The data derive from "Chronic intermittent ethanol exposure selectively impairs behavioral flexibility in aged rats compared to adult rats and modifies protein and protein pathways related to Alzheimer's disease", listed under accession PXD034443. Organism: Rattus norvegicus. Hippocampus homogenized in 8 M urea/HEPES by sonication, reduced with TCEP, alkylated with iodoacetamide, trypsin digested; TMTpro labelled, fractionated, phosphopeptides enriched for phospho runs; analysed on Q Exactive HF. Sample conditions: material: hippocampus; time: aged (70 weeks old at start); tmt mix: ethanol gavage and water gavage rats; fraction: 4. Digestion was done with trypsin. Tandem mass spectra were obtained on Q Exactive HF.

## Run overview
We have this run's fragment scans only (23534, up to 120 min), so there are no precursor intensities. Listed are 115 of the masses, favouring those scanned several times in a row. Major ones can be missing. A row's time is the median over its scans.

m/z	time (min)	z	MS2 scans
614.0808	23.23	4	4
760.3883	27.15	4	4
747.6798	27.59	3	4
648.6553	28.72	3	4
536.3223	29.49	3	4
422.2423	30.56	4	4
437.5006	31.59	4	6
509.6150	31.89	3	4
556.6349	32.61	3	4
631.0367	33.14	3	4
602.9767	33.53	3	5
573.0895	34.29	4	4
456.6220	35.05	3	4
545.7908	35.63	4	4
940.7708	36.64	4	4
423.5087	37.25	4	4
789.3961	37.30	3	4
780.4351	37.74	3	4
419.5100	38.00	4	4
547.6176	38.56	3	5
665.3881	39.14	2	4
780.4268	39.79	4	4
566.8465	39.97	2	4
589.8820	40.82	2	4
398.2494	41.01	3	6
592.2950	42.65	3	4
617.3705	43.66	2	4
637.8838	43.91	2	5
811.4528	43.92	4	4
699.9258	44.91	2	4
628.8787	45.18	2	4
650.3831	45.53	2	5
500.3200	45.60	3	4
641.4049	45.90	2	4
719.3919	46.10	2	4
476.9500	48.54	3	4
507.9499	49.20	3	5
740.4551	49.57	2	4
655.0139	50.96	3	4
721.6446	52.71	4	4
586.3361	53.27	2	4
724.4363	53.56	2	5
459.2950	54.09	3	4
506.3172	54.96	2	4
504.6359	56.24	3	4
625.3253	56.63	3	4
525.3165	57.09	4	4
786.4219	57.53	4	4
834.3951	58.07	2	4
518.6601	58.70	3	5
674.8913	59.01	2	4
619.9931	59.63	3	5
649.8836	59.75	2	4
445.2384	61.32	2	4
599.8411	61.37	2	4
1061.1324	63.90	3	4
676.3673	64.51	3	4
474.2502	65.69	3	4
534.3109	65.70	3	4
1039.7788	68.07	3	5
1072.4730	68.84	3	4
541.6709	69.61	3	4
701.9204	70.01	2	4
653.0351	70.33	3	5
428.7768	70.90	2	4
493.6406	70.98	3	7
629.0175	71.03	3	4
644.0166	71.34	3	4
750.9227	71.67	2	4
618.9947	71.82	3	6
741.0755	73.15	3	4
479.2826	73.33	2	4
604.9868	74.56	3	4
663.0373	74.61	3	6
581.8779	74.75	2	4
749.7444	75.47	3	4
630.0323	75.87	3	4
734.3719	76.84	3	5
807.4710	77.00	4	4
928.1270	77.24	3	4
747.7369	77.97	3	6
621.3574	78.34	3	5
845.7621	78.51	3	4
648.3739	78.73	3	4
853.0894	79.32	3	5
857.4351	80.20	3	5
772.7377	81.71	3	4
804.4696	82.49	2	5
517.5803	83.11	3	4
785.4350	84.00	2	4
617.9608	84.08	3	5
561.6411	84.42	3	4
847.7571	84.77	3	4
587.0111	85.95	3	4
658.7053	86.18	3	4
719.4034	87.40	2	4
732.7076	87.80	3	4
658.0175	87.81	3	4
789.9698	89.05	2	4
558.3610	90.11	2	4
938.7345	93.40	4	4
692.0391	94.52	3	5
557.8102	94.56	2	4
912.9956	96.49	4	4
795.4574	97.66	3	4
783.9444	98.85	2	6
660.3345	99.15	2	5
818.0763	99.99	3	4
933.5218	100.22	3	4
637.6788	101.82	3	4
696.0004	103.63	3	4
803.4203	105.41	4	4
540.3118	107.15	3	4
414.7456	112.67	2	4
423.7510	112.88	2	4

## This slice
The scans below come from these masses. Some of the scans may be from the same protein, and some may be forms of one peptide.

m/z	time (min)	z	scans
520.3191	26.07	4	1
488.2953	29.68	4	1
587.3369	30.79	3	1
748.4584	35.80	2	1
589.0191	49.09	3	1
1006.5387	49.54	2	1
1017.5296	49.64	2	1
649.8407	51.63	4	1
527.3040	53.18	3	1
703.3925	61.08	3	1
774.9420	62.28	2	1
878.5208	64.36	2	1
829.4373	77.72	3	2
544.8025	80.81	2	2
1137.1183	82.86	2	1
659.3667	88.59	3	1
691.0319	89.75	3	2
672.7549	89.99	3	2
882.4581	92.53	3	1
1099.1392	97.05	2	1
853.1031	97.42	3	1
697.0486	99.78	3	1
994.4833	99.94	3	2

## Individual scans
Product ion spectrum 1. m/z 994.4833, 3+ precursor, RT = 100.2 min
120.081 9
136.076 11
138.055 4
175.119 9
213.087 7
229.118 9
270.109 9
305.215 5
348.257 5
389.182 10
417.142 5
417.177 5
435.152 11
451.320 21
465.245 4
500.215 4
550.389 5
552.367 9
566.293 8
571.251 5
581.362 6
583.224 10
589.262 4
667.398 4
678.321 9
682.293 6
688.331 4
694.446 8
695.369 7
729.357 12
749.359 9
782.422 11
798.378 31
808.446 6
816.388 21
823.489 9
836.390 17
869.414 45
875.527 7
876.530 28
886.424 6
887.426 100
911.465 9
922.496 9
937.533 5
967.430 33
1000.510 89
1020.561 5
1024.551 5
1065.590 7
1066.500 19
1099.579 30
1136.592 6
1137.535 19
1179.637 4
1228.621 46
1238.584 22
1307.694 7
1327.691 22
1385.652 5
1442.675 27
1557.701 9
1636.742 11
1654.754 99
Best hit: (tmtpro)-C(cam)TYSALVEVPDGFTAVMSASTWER
Certainty: secure
From: Aminopeptidase B (Rnpep, O09175)
Matched peaks: 120.081 (imm F); 136.076 (imm Y); 175.119 (y1); 213.087 (internal PD); 229.118 (internal VE); 270.109 (internal PDG); 305.215 (tag ion); 417.177 (internal TWE); 465.245 (b1); 566.293 (b2); 589.262 (internal PDGFTA); 678.321 (y5); 729.357 (b3); 749.359 (y6); 798.378 (b4-H2O); 816.388 (b4); 836.390 (y7); 869.414 (b5-H2O); 887.426 (b5); 967.430 (y8); 1000.510 (b6); 1066.500 (y9); 1099.579 (b7); 1137.535 (y10); 1228.621 (b8); 1238.584 (y11); 1327.691 (b9); 1385.652 (y12); 1442.675 (y13); 1557.701 (y14); 1636.742 (y15-H2O); 1654.754 (y15)

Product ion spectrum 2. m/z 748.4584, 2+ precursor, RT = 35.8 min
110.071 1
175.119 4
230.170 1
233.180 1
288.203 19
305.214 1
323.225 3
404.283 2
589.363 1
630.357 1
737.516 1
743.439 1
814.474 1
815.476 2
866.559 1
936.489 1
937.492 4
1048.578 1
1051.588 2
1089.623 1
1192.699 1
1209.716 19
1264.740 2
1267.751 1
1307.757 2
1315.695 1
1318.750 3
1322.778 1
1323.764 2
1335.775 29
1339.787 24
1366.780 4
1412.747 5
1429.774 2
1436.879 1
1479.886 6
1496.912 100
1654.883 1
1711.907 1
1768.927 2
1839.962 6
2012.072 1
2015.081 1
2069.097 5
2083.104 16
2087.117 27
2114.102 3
Best hit: (tmtpro)-K(tmtpro)ELNDIR
Certainty: probable
From: STE20/SPS1-related proline-alanine-rich protein kinase (Stk39, O88506) (or a close relative)
Matched peaks: 175.119 (y1); 288.203 (y2); 305.214 (tag ion); 630.357 (y5); 737.516 (b1); 866.559 (b2)

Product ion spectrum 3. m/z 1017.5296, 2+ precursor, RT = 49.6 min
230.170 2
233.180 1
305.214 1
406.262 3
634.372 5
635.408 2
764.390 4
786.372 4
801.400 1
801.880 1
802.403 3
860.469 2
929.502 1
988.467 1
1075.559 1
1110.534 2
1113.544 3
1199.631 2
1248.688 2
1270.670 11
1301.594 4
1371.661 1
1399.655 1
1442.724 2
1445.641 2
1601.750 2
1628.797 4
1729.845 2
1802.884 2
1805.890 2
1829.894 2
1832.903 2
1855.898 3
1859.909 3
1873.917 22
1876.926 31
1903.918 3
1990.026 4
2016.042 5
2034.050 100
Best hit: unknown

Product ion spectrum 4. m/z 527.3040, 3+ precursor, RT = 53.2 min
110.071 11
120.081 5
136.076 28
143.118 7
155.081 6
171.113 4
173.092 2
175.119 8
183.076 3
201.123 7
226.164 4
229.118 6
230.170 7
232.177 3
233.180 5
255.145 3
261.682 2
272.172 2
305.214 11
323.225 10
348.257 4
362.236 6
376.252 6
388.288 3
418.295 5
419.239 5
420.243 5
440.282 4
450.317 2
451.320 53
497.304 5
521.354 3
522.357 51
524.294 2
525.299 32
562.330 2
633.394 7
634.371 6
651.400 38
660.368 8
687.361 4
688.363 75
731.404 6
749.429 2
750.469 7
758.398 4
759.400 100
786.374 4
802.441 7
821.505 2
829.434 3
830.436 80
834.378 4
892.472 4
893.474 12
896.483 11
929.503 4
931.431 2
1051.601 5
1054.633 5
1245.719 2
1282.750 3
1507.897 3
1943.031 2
Best hit: (tmtpro)-GYYAAVEAK(tmtpro)
Certainty: secure
From: SKI2 subunit of superkiller complex (Skic2, A0ABK0KVJ4)
Matched peaks: 136.076 (imm Y); 143.118 (internal AV-CO); 171.113 (internal AV); 201.123 (internal VE-CO); 226.164 (y1++); 229.118 (internal VE); 261.682 (y2++); 305.214 (tag ion); 362.236 (b1); 451.320 (y1); 497.304 (a2); 522.357 (y2); 525.299 (b2); 633.394 (y3-H2O); 634.371 (y3-NH3); 651.400 (y3); 660.368 (a3); 688.363 (b3); 731.404 (a4); 750.469 (y4); 759.400 (b4); 802.441 (a5); 821.505 (y5); 830.436 (b5); 929.503 (b6)

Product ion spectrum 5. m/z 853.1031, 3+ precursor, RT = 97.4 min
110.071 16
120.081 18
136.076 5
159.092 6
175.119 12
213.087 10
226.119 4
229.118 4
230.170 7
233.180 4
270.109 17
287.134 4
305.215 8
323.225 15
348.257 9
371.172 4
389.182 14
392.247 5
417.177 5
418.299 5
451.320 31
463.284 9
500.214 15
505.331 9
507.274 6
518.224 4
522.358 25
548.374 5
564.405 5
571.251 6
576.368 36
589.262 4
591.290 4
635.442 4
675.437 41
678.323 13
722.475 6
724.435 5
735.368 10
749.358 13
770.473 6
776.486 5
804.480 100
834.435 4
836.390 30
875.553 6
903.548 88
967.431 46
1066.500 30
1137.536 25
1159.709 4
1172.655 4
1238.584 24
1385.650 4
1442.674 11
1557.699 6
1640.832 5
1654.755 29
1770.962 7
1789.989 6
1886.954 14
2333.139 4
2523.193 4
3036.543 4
Relative to scan 1, the neutral mass is about 424.14 Da lighter. Shared peaks include that scan's y8, y9, y10, y11, y12, y13, y14 and y15. Moved by the same mass: scan 1's b4 to 392.247 (b1 here), b5 to 463.284 (b2 here), b6 to 576.368 (b3 here), b7 to 675.437 (b4 here), b8 to 804.480 (b5 here).
Best hit: (tmtpro)-SALVEVPDGFTAVMSASTWER
Certainty: secure
From: Aminopeptidase B (Rnpep, O09175)
Matched peaks: 120.081 (imm F); 159.092 (imm W); 175.119 (y1); 213.087 (internal PD); 229.118 (internal VE); 270.109 (internal PDG); 287.134 (y2-NH3); 305.215 (tag ion); 389.182 (internal AVMS); 392.247 (b1); 417.177 (internal TWE); 463.284 (b2); 518.224 (internal PDGFT); 548.374 (a3); 576.368 (b3); 589.262 (internal PDGFTA); 591.290 (y4); 675.437 (b4); 678.323 (y5); 749.358 (y6); 776.486 (a5); 804.480 (b5); 836.390 (y7); 875.553 (a6); 903.548 (b6); 967.431 (y8); 1066.500 (y9); 1137.536 (y10); 1172.655 (b9); 1238.584 (y11); 1385.650 (y12); 1442.674 (y13); 1557.699 (y14); 1654.755 (y15)

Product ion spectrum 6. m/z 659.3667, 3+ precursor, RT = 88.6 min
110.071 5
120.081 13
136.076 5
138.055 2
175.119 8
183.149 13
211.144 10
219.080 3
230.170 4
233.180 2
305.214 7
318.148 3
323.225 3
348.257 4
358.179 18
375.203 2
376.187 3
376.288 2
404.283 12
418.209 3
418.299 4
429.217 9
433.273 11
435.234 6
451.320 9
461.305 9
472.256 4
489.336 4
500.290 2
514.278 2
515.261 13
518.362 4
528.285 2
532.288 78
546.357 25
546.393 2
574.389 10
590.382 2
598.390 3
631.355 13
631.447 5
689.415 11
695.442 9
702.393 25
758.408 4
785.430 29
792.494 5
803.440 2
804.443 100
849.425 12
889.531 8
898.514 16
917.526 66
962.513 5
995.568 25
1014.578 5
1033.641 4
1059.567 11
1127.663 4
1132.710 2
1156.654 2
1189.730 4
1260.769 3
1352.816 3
Best hit: (tmtpro)-VGLDDLPLM(ox)AVPPYR
Certainty: secure
From: Tetratricopeptide repeat protein 7B (Ttc7b, A0A8I6A7F1)
Matched peaks: 136.076 (imm Y); 175.119 (y1); 183.149 (internal LP-CO); 211.144 (internal LP); 219.080 (internal M(ox)A); 305.214 (tag ion); 318.148 (internal M(ox)AV); 358.179 (internal PLM(ox)); 376.288 (a1); 404.283 (b1); 418.209 (y3-NH3); 429.217 (internal PLM(ox)A); 435.234 (y3); 461.305 (b2); 514.278 (y4-H2O); 515.261 (y4-NH3); 528.285 (internal PLM(ox)AV); 532.288 (y4); 546.393 (a3); 574.389 (b3); 631.355 (y5); 689.415 (b4); 702.393 (y6); 785.430 (y7-CH4SO); 804.443 (b5); 849.425 (y7); 889.531 (a6); 898.514 (y8-CH4SO); 917.526 (b6); 962.513 (y8); 995.568 (y9-CH4SO); 1014.578 (b7); 1059.567 (y9); 1127.663 (b8)

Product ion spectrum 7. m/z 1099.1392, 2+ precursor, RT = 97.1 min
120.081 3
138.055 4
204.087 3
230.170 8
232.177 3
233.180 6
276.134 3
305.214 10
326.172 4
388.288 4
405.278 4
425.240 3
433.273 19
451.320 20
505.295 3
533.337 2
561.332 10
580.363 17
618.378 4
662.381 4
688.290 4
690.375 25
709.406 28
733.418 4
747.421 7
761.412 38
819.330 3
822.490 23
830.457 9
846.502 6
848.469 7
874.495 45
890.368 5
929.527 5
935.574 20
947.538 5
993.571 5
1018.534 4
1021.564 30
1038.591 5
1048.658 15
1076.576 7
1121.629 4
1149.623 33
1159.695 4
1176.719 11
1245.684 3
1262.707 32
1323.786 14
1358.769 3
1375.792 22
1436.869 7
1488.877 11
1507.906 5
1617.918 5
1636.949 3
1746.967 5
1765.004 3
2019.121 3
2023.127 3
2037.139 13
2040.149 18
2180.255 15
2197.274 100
Best hit: (tmtpro)-QQEALFQLLIEEK(tmtpro)
Certainty: secure
From: inositol-1,4-bisphosphate 1-phosphatase (Inpp1, A0ABK0LV86)
Matched peaks: 120.081 (imm F); 276.134 (internal FQ); 305.214 (tag ion); 405.278 (a1); 433.273 (b1); 451.320 (y1); 533.337 (a2); 561.332 (b2); 580.363 (y2); 662.381 (a3); 690.375 (b3); 709.406 (y3); 733.418 (a4); 761.412 (b4); 822.490 (y4); 846.502 (a5); 874.495 (b5); 935.574 (y5); 993.571 (a6); 1021.564 (b6); 1048.658 (y6); 1121.629 (a7); 1149.623 (b7); 1159.695 (y7-NH3); 1176.719 (y7); 1245.684 (b8-NH3); 1262.707 (b8); 1323.786 (y8); 1358.769 (b9-NH3); 1375.792 (b9); 1436.869 (y9); 1488.877 (b10); 1507.906 (y10); 1617.918 (b11); 1636.949 (y11); 1746.967 (b12); 1765.004 (y12); 2197.274 (precursor)

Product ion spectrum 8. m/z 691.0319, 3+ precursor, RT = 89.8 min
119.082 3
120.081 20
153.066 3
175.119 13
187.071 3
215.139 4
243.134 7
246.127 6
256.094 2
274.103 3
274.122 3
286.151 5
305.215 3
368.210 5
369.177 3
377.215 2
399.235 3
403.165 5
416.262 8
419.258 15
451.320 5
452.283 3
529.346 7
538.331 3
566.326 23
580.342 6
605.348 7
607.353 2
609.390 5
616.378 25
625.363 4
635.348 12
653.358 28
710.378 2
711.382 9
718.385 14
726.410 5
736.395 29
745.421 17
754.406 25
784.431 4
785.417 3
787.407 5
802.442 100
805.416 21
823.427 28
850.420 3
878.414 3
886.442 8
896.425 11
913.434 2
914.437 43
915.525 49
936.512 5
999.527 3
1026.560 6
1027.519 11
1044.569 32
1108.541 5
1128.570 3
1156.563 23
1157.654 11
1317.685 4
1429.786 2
Best hit: (tmtpro)-NFSTC(cam)LELGESLLQR
Certainty: secure
From: Spectrin beta chain (LOC314251, A6HCB4)
Matched peaks: 120.081 (imm F); 175.119 (y1); 187.071 (internal GE); 215.139 (internal LE-CO); 243.134 (internal LE); 246.127 (internal C(cam)L-CO); 256.094 (internal GES-H2O); 274.103 (internal GES); 274.122 (internal C(cam)L); 286.151 (y2-NH3); 305.215 (tag ion); 399.235 (y3-NH3); 403.165 (internal C(cam)LE); 416.262 (y3); 419.258 (b1); 529.346 (y4); 538.331 (a2); 566.326 (b2); 616.378 (y5); 625.363 (a3); 635.348 (b3-H2O); 653.358 (b3); 726.410 (a4); 736.395 (b4-H2O); 745.421 (y6); 754.406 (b4); 784.431 (y7-H2O); 785.417 (y7-NH3); 802.442 (y7); 886.442 (a5); 896.425 (b5-H2O); 914.437 (b5); 915.525 (y8); 999.527 (a6); 1026.560 (y9-H2O); 1027.519 (b6); 1044.569 (y9); 1128.570 (a7); 1156.563 (b7); 1157.654 (y10); 1317.685 (y11)

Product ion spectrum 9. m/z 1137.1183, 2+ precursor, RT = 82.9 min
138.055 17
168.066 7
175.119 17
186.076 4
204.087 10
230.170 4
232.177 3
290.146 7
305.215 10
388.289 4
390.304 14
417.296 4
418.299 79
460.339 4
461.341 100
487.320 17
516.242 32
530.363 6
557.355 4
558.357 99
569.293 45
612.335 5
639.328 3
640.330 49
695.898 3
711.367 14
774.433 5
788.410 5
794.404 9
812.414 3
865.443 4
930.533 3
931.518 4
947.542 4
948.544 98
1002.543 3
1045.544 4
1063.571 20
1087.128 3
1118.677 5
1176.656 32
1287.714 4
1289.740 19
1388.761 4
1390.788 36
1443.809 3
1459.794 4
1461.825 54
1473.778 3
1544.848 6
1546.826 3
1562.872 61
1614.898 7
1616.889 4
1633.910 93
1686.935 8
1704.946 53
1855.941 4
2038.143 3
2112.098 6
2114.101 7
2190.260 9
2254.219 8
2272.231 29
Best hit: (tmtpro)-LC(triox)AATATILDK(tmtpro)PEDR
Certainty: probable
From: D-dopachrome decarboxylase (Ddt, P80254)
Matched peaks: 175.119 (y1); 290.146 (y2); 305.215 (tag ion); 390.304 (a1); 418.299 (b1); 516.242 (y4); 530.363 (internal K(tmtpro)P); 569.293 (b2); 612.335 (a3); 640.330 (b3); 695.898 (y9++); 711.367 (b4); 774.433 (internal DK(tmtpro)PE); 794.404 (b5-H2O); 812.414 (b5); 865.443 (b6-H2O); 930.533 (y5-H2O); 931.518 (y5-NH3); 948.544 (y5); 1063.571 (y6); 1176.656 (y7); 1289.740 (y8); 1390.788 (y9); 1443.809 (y10-H2O); 1461.825 (y10); 1562.872 (y11); 1616.889 (y12-NH3); 1633.910 (y12); 1686.935 (y13-H2O); 1704.946 (y13); 1855.941 (y14)

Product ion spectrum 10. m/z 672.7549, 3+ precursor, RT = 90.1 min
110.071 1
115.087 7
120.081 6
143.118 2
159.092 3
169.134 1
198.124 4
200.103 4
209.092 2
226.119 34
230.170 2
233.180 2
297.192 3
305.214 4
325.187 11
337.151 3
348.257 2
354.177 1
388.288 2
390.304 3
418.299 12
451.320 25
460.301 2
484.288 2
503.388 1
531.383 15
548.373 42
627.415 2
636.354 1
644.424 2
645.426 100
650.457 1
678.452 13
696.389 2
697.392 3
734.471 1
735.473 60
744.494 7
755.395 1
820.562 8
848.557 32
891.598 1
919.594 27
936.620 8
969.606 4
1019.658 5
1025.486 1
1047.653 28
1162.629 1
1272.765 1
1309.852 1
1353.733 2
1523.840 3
Best hit: (tmtpro)-LLFGIAQPQVPPK(tmtpro)
Certainty: secure
From: GPI-anchor transamidase component PIGS (Pigs, Q5XI31)
Matched peaks: 120.081 (imm F); 198.124 (internal QP-CO); 200.103 (internal AQ); 226.119 (internal QP); 305.214 (tag ion); 325.187 (internal PQV); 354.177 (internal QPQ); 390.304 (a1); 418.299 (b1); 451.320 (y1); 503.388 (a2); 531.383 (b2); 548.373 (y2); 627.415 (y3-H2O); 645.426 (y3); 650.457 (a3); 678.452 (b3); 735.473 (b4); 744.494 (y4); 820.562 (a5); 848.557 (b5); 891.598 (a6); 919.594 (b6); 969.606 (y6); 1019.658 (a7); 1047.653 (b7); 1272.765 (b9)

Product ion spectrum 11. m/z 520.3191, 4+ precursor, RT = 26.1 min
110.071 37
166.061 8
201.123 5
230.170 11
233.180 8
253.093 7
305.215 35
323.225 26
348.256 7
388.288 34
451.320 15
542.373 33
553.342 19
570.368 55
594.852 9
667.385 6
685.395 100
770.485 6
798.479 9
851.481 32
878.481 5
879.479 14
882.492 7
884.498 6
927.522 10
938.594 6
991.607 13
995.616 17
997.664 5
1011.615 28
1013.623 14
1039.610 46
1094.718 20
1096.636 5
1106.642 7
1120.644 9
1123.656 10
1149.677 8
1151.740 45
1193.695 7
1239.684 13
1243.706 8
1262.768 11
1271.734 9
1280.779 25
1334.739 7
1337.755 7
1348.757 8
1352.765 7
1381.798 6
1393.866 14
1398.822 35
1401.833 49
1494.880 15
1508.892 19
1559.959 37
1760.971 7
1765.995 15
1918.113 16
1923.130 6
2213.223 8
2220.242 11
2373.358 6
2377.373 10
Best hit: K(tmtpro)HDLEGPNK(tmtpro)K(tmtpro)
Certainty: favoured
Could also be: (tmtpro)-KHDLEGPNK(tmtpro)K(tmtpro) (outside chance)
The fragments leave the site open.
From: Spectrin beta chain (LOC314251, A6HCB4)
Matched peaks, assuming the first: 110.071 (imm H); 305.215 (tag ion); 451.320 (y1); 542.373 (a2); 553.342 (b2-NH3); 570.368 (b2); 667.385 (b3-H2O); 685.395 (b3); 770.485 (a4); 798.479 (b4); 927.522 (b5); 997.664 (y3); 1094.718 (y4); 1151.740 (y5); 1262.768 (y6-H2O); 1280.779 (y6); 1393.866 (y7); 1508.892 (y8)

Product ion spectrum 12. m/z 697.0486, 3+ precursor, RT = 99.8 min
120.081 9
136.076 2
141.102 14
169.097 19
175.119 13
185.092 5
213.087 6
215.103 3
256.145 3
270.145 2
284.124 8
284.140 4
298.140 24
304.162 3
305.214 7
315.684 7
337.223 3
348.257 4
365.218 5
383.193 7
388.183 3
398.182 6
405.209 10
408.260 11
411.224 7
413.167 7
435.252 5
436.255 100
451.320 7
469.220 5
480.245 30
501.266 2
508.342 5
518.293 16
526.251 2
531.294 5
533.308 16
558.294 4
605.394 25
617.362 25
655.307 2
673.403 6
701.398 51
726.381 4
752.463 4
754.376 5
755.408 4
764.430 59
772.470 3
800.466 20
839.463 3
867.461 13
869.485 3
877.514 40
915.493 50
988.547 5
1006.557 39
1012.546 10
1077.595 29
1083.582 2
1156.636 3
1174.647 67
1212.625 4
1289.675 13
Best hit: (tmtpro)-MPPAVDPAELFVLTER
Certainty: secure
From: Small ribosomal subunit protein mS26 (Mrps26, Q9EPJ3)
Matched peaks: 120.081 (imm F); 141.102 (internal PA-CO); 169.097 (internal PA); 175.119 (y1); 185.092 (internal DP-CO); 213.087 (internal DP); 215.103 (internal VD); 284.124 (internal DPA); 298.140 (internal PAE); 304.162 (y2); 305.214 (tag ion); 365.218 (internal PPAV); 383.193 (internal PAVD); 388.183 (y3-NH3); 405.209 (y3); 408.260 (a1); 411.224 (internal PAEL); 413.167 (internal DPAE); 436.255 (b1); 480.245 (internal PPAVD); 501.266 (y4-NH3); 518.293 (y4); 533.308 (b2); 558.294 (internal PAELF); 617.362 (y5); 673.403 (a4); 701.398 (b4); 764.430 (y6); 772.470 (a5); 800.466 (b5); 877.514 (y7); 915.493 (b6); 988.547 (y8-H2O); 1006.557 (y8); 1012.546 (b7); 1077.595 (y9); 1083.582 (b8); 1156.636 (y10-H2O); 1174.647 (y10); 1212.625 (b9); 1289.675 (y11)

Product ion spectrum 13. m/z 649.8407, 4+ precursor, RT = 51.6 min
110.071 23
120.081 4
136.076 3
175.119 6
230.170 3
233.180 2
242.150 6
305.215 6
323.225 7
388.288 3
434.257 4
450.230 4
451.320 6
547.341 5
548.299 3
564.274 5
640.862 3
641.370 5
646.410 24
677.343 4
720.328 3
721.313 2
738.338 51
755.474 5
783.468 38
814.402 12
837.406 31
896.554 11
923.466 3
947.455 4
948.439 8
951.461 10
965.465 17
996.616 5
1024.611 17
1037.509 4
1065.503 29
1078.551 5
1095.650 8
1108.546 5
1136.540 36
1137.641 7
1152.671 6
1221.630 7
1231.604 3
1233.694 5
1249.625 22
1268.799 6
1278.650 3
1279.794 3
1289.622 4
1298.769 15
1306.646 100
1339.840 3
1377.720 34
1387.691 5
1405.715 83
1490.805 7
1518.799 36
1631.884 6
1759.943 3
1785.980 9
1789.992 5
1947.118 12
Best hit: (tmtpro)-NEEHHNALGVILQVSSNSTSR
Certainty: secure
From: SKI2 subunit of superkiller complex (Skic2, A0ABK0KVJ4)
Matched peaks: 110.071 (imm H); 175.119 (y1); 242.150 (internal LQ); 305.215 (tag ion); 450.230 (y4); 548.299 (b2); 564.274 (y5); 677.343 (b3); 720.328 (y7-H2O); 721.313 (y7-NH3); 738.338 (y7); 814.402 (b4); 837.406 (y8); 923.466 (a5); 947.455 (y9-H2O); 948.439 (y9-NH3); 951.461 (b5); 965.465 (y9); 1037.509 (a6); 1065.503 (b6); 1078.551 (y10); 1108.546 (a7); 1136.540 (b7); 1221.630 (a8); 1231.604 (b8-H2O); 1249.625 (b8); 1278.650 (a9); 1289.622 (b9-NH3); 1306.646 (b9); 1377.720 (a10); 1405.715 (b10); 1490.805 (a11); 1518.799 (b11); 1631.884 (b12); 1759.943 (b13)

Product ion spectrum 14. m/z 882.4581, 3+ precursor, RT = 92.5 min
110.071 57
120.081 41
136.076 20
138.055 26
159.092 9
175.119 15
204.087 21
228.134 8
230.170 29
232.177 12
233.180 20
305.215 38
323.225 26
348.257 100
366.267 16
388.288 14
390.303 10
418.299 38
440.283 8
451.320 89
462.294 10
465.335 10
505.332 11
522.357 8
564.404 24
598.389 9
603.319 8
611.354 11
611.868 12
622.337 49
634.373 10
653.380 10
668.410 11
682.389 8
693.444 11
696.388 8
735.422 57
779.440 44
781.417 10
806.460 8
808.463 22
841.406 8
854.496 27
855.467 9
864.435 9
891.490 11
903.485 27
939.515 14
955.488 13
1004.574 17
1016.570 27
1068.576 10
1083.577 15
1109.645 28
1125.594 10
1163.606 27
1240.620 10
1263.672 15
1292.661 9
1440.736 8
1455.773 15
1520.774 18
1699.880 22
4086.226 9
Best hit: (tmtpro)-LFQDM(ox)LHSIDWMDEIK(tmtpro)
Certainty: secure
From: Spectrin beta chain (LOC314251, A6HCB4)
Matched peaks: 110.071 (imm H); 120.081 (imm F); 159.092 (imm W); 305.215 (tag ion); 390.303 (a1); 418.299 (b1); 451.320 (y1); 564.404 (y2); 603.319 (b7++); 693.444 (y3); 891.490 (b5-CH4SO); 939.515 (y5); 955.488 (b5); 1004.574 (b6-CH4SO); 1068.576 (b6); 1125.594 (y6); 1240.620 (y7); 1292.661 (b8); 1440.736 (y9); 1520.774 (b10)

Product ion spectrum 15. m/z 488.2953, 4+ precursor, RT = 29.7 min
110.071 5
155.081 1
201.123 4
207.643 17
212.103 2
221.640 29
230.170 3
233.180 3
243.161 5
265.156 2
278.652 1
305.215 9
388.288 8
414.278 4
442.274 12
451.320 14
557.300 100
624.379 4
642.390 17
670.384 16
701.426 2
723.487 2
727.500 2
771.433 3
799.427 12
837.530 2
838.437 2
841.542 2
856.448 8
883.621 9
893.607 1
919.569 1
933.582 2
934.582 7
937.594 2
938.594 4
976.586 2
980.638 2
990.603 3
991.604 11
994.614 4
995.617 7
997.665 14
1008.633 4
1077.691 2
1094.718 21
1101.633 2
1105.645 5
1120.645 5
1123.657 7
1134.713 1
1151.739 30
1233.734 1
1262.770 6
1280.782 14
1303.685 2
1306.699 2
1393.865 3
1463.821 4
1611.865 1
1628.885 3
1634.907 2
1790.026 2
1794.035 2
Best hit: (tmtpro)-HDLEGPNK(tmtpro)K(tmtpro)
Certainty: secure
From: Spectrin beta chain (LOC314251, A6HCB4)
Matched peaks: 110.071 (imm H); 155.081 (internal GP); 212.103 (internal PN); 221.640 (b1++); 305.215 (tag ion); 414.278 (a1); 442.274 (b1); 451.320 (y1); 557.300 (b2); 642.390 (a3); 670.384 (b3); 701.426 (internal GPNK(tmtpro)); 771.433 (a4); 799.427 (b4); 838.437 (b5-H2O); 856.448 (b5); 883.621 (y2); 980.638 (y3-NH3); 997.665 (y3); 1077.691 (y4-NH3); 1094.718 (y4); 1134.713 (y5-NH3); 1151.739 (y5); 1262.770 (y6-H2O); 1280.782 (y6); 1393.865 (y7)

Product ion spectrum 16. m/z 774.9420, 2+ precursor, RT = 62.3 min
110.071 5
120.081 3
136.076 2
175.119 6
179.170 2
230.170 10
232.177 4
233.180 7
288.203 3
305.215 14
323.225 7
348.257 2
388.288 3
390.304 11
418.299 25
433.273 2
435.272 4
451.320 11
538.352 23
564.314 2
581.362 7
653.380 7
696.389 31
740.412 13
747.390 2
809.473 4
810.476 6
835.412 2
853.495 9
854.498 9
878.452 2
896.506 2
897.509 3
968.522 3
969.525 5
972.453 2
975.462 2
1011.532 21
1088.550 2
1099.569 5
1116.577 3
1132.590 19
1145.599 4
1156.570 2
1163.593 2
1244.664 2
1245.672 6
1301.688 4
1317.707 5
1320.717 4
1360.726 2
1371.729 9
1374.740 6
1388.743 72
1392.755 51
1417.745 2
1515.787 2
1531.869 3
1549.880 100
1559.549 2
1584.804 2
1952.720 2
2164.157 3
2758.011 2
Best hit: (tmtpro)-IYDLSDSK(tmtpro)
Certainty: secure
From: Testis expressed 2 (Tex2, G3V9L1)
Matched peaks: 136.076 (imm Y); 305.215 (tag ion); 390.304 (a1); 418.299 (b1); 451.320 (y1); 538.352 (y2); 581.362 (b2); 653.380 (y3); 696.389 (b3); 740.412 (y4); 809.473 (b4); 853.495 (y5); 896.506 (b5); 968.522 (y6); 1011.532 (b6)

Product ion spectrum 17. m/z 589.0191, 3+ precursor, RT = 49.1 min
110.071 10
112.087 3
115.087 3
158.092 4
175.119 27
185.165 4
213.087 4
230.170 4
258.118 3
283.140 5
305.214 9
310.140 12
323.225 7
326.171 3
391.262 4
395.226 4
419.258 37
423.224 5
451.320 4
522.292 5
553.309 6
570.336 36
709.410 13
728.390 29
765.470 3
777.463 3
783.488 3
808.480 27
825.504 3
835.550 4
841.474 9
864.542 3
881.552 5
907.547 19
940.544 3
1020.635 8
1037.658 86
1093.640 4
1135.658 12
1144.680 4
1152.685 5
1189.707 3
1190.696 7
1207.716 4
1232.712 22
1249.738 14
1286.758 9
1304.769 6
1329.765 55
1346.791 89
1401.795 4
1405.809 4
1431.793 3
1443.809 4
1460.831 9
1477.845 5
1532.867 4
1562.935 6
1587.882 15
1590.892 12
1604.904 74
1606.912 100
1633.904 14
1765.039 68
Best hit: (tmtpro)-NPPDIVVRPGQIR
Certainty: secure
From: Myelin protein zero-like protein 1 (Mpzl1, Q6AYT8)
Matched peaks: 112.087 (imm R-NH3); 158.092 (y1-NH3); 175.119 (y1); 213.087 (internal PD); 283.140 (internal PGQ); 305.214 (tag ion); 310.140 (internal PPD); 326.171 (internal PDI); 391.262 (a1); 419.258 (b1); 423.224 (internal PPDI); 522.292 (internal PPDIV); 553.309 (y5-NH3); 570.336 (y5); 709.410 (y6-NH3); 728.390 (b4); 808.480 (y7-NH3); 825.504 (y7); 841.474 (b5); 907.547 (y8-NH3); 940.544 (b6); 1020.635 (y9-NH3); 1037.658 (y9); 1135.658 (y10-NH3); 1152.685 (y10); 1232.712 (y11-NH3); 1249.738 (y11); 1329.765 (y12-NH3); 1346.791 (y12); 1460.831 (b11-NH3); 1477.845 (b11); 1765.039 (precursor)

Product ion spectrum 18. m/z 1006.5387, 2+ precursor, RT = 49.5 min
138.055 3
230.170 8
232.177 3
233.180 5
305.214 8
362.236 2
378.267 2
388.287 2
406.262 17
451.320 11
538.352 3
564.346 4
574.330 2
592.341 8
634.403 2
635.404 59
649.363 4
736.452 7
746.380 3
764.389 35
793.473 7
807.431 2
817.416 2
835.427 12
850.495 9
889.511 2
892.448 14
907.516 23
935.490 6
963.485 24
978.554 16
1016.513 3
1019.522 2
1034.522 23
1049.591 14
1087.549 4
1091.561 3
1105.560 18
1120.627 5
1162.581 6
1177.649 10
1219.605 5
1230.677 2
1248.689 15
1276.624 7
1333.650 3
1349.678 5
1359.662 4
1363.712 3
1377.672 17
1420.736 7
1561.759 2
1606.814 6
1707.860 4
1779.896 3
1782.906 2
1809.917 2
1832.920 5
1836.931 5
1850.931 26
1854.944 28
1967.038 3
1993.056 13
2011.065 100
Best hit: (tmtpro)-TWGDAGAAAGGGTPSK(tmtpro)
Certainty: secure
From: cAMP-dependent protein kinase type II-beta regulatory subunit (Prkar2b, P12369)
Matched peaks: 305.214 (tag ion); 378.267 (a1); 406.262 (b1); 451.320 (y1); 538.352 (y2); 564.346 (a2); 574.330 (b2-H2O); 592.341 (b2); 635.404 (y3); 649.363 (b3); 736.452 (y4); 746.380 (b4-H2O); 764.389 (b4); 793.473 (y5); 807.431 (a5); 817.416 (b5-H2O); 835.427 (b5); 850.495 (y6); 889.511 (y7-H2O); 892.448 (b6); 907.516 (y7); 935.490 (a7); 963.485 (b7); 978.554 (y8); 1016.513 (b8-H2O); 1034.522 (b8); 1049.591 (y9); 1087.549 (b9-H2O); 1105.560 (b9); 1120.627 (y10); 1162.581 (b10); 1177.649 (y11); 1219.605 (b11); 1230.677 (y12-H2O); 1248.689 (y12); 1276.624 (b12); 1349.678 (a13); 1359.662 (b13-H2O); 1363.712 (y13); 1377.672 (b13); 1420.736 (y14); 1561.759 (b15); 1606.814 (y15)

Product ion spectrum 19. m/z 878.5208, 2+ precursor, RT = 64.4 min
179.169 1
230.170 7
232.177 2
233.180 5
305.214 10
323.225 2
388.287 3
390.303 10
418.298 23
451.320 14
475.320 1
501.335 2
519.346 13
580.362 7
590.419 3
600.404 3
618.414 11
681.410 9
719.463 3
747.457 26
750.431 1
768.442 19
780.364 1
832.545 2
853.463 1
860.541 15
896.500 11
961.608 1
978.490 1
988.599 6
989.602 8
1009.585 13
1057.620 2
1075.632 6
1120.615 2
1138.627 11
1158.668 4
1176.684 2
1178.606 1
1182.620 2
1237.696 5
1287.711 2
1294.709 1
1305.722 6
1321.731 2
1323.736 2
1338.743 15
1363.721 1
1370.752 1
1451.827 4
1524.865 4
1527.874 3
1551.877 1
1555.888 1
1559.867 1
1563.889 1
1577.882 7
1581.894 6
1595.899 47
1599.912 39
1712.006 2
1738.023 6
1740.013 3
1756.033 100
Best hit: (tmtpro)-ITVELQSTEK(tmtpro)
Certainty: secure
From: inositol-1,4-bisphosphate 1-phosphatase (Inpp1, A0ABK0LV86)
Matched peaks: 305.214 (tag ion); 390.303 (a1); 418.298 (b1); 451.320 (y1); 501.335 (b2-H2O); 519.346 (b2); 580.362 (y2); 590.419 (a3); 600.404 (b3-H2O); 618.414 (b3); 681.410 (y3); 719.463 (a4); 747.457 (b4); 750.431 (y4-H2O); 768.442 (y4); 832.545 (a5); 860.541 (b5); 896.500 (y5); 988.599 (b6); 1009.585 (y6); 1057.620 (b7-H2O); 1075.632 (b7); 1120.615 (y7-H2O); 1138.627 (y7); 1158.668 (b8-H2O); 1176.684 (b8); 1237.696 (y8); 1287.711 (b9-H2O); 1305.722 (b9); 1338.743 (y9); 1756.033 (precursor)

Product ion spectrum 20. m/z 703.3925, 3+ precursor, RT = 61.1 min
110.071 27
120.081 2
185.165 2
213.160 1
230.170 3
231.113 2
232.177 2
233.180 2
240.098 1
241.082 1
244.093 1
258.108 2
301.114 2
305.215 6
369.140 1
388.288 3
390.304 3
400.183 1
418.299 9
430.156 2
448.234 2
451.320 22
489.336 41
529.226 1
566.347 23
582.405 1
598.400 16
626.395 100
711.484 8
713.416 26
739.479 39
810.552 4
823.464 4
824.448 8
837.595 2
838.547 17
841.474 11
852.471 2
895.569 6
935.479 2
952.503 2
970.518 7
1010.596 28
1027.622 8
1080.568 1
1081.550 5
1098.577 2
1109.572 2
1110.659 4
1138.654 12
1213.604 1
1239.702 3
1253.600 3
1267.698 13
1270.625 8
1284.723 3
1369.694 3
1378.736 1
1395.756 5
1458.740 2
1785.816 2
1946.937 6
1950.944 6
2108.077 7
Best hit: (tmtpro)-LAHLVGDQEQFDK(tmtpro)
Certainty: secure
From: Aminopeptidase B (Rnpep, O09175)
Matched peaks: 110.071 (imm H); 120.081 (imm F); 185.165 (internal LV-CO); 213.160 (internal LV); 240.098 (internal QE-H2O); 244.093 (internal DQ); 258.108 (internal QE); 301.114 (internal GDQ); 305.215 (tag ion); 390.304 (a1); 400.183 (internal VGDQ); 418.299 (b1); 430.156 (internal GDQE); 451.320 (y1); 489.336 (b2); 566.347 (y2); 598.400 (a3); 626.395 (b3); 711.484 (a4); 713.416 (y3); 739.479 (b4); 810.552 (a5); 823.464 (y4-H2O); 824.448 (y4-NH3); 838.547 (b5); 841.474 (y4); 895.569 (b6); 952.503 (y5-H2O); 970.518 (y5); 1010.596 (b7); 1080.568 (y6-H2O); 1081.550 (y6-NH3); 1098.577 (y6); 1110.659 (a8); 1138.654 (b8); 1213.604 (y7); 1239.702 (a9); 1253.600 (y8-NH3); 1267.698 (b9); 1270.625 (y8); 1369.694 (y9); 1378.736 (b10-NH3); 1395.756 (b10)

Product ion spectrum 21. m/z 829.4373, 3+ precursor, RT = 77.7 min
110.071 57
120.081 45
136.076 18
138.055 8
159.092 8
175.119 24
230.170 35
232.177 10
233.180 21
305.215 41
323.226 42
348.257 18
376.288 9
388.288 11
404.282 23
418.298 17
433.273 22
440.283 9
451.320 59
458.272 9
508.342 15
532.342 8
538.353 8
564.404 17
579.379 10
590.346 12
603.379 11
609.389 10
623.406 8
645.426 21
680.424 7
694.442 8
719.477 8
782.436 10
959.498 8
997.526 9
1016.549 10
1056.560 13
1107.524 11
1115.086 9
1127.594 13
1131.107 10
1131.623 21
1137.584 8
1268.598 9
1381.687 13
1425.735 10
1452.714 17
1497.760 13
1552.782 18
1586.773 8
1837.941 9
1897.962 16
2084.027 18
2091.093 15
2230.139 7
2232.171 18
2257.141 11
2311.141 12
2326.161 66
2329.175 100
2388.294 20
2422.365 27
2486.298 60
Best hit: (tmtpro)-VGEGPGVC(cam)WLAPEQTAGK(tmtpro) plus a sodium ion in place of a proton (+21.982 Da), site not determined
Certainty: probable
From: Aminopeptidase B (Rnpep, O09175)
Matched peaks: 159.092 (imm W); 305.215 (tag ion); 376.288 (a1); 404.282 (b1); 451.320 (y1); 508.342 (y2); 579.379 (y3); 590.346 (b3); 680.424 (y4); 959.498 (y6); 1056.560 (y7); 1127.594 (y8); 1586.773 (y11); 2486.298 (precursor)

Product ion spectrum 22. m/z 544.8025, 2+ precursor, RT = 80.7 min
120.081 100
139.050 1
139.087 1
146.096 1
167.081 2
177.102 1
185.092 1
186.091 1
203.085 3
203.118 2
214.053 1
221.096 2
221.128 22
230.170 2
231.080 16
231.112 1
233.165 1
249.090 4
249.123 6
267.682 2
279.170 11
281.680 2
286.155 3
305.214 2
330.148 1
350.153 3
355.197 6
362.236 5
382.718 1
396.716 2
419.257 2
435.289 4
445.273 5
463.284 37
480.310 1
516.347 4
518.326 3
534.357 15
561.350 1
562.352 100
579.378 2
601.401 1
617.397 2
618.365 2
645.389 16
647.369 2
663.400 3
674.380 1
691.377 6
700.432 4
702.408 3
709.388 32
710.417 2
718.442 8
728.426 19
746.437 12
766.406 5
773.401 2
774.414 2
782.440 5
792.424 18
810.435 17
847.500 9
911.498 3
Best hit: (tmtpro)-GTVM(ox)TFL
Certainty: probable
From: D-dopachrome decarboxylase (Ddt, P80254)
Matched peaks: 120.081 (imm F); 221.096 (internal M(ox)T-CO); 221.128 (internal TF-CO); 231.080 (internal M(ox)T-H2O); 231.112 (internal TF-H2O); 249.090 (internal M(ox)T); 249.123 (internal TF); 279.170 (y2); 305.214 (tag ion); 362.236 (b1); 435.289 (a2); 445.273 (b2-H2O); 463.284 (b2); 534.357 (a3); 562.352 (b3); 645.389 (b4-CH4SO); 691.377 (b4-H2O); 709.388 (b4); 746.437 (b5-CH4SO); 782.440 (a5); 792.424 (b5-H2O); 810.435 (b5)

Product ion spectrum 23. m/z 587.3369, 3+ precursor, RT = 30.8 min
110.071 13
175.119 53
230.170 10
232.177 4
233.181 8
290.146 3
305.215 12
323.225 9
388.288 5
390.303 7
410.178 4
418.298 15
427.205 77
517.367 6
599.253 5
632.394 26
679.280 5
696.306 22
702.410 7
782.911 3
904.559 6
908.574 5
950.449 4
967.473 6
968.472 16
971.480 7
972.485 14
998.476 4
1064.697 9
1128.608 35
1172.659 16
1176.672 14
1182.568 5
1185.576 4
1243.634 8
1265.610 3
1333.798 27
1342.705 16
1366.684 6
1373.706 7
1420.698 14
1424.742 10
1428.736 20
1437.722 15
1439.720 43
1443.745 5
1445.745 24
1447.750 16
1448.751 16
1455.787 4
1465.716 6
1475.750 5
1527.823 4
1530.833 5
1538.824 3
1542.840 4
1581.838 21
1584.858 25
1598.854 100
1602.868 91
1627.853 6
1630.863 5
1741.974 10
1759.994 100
Best hit: (tmtpro)-IVDK(tmtpro)PGDHDR
Certainty: secure
From: CCA tRNA nucleotidyltransferase 1, mitochondrial (Trnt1, Q4VBH2)
Matched peaks: 110.071 (imm H); 175.119 (y1); 290.146 (y2); 305.215 (tag ion); 390.303 (a1); 410.178 (y3-NH3); 418.298 (b1); 427.205 (y3); 517.367 (b2); 599.253 (y5); 632.394 (b3); 679.280 (y6-NH3); 696.306 (y6); 702.410 (internal DK(tmtpro)PG); 1064.697 (b4); 1128.608 (y7); 1243.634 (y8); 1333.798 (b7); 1342.705 (y9); 1759.994 (precursor)

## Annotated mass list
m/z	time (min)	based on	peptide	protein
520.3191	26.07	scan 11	K(tmtpro)HDLEGPNK(tmtpro)K(tmtpro) (site uncertain)	Spectrin beta chain (A6HCB4)
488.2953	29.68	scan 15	(tmtpro)-HDLEGPNK(tmtpro)K(tmtpro)	Spectrin beta chain (A6HCB4)
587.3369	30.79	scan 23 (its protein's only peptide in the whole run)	(tmtpro)-IVDK(tmtpro)PGDHDR	Trnt1 (rests on one peptide)
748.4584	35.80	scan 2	(tmtpro)-K(tmtpro)ELNDIR	Stk39 (or a close relative)
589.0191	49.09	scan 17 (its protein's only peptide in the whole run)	(tmtpro)-NPPDIVVRPGQIR	Mpzl1 (rests on one peptide)
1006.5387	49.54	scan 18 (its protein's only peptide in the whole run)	(tmtpro)-TWGDAGAAAGGGTPSK(tmtpro)	Prkar2b (rests on one peptide)
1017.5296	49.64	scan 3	no label	-
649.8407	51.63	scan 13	(tmtpro)-NEEHHNALGVILQVSSNSTSR	Skic2
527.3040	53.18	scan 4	(tmtpro)-GYYAAVEAK(tmtpro)	Skic2
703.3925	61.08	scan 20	(tmtpro)-LAHLVGDQEQFDK(tmtpro)	Rnpep
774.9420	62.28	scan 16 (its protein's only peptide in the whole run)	(tmtpro)-IYDLSDSK(tmtpro)	Tex2 (rests on one peptide)
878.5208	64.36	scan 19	(tmtpro)-ITVELQSTEK(tmtpro)	Inpp1
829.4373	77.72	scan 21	(tmtpro)-VGEGPGVC(cam)WLAPEQTAGK(tmtpro) + a sodium ion in place of a proton (+21.982 Da) (site open)	Rnpep
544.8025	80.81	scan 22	(tmtpro)-GTVM(ox)TFL	Ddt
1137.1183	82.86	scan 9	(tmtpro)-LC(triox)AATATILDK(tmtpro)PEDR	Ddt
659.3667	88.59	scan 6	(tmtpro)-VGLDDLPLM(ox)AVPPYR	Ttc7b
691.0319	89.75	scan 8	(tmtpro)-NFSTC(cam)LELGESLLQR	Spectrin beta chain (A6HCB4)
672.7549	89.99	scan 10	(tmtpro)-LLFGIAQPQVPPK(tmtpro)	Pigs
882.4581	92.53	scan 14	(tmtpro)-LFQDM(ox)LHSIDWMDEIK(tmtpro)	Spectrin beta chain (A6HCB4)
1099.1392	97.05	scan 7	(tmtpro)-QQEALFQLLIEEK(tmtpro)	Inpp1
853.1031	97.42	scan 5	(tmtpro)-SALVEVPDGFTAVMSASTWER	Rnpep
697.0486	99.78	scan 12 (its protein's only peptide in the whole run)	(tmtpro)-MPPAVDPAELFVLTER	Mrps26 (rests on one peptide)
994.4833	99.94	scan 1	(tmtpro)-C(cam)TYSALVEVPDGFTAVMSASTWER	Rnpep

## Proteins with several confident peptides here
- Scans 1, 5, 20 and 21: 4 peptides of Aminopeptidase B (Rnpep, O09175). These scans cover residues 144-161, 189-212 and 424-436 of its 650 residues.
- Scans 4 and 13: 2 peptides of SKI2 subunit of superkiller complex (Skic2, A0ABK0KVJ4). These scans cover residues 514-522 and 846-866 of its 1244 residues.
- Scans 7 and 19: 2 peptides of inositol-1,4-bisphosphate 1-phosphatase (Inpp1, A0ABK0LV86). These scans cover residues 71-83 and 139-148 of its 443 residues.
- Scans 8, 11, 14 and 15: 4 peptides of Spectrin beta chain (LOC314251, A6HCB4). These scans cover residues 533-548, 1968-1982 and 2207-2216 of its 2347 residues.
- Scans 9 and 22: 2 peptides of D-dopachrome decarboxylase (Ddt, P80254). These scans cover residues 23-37 and 112-118 of its 118 residues.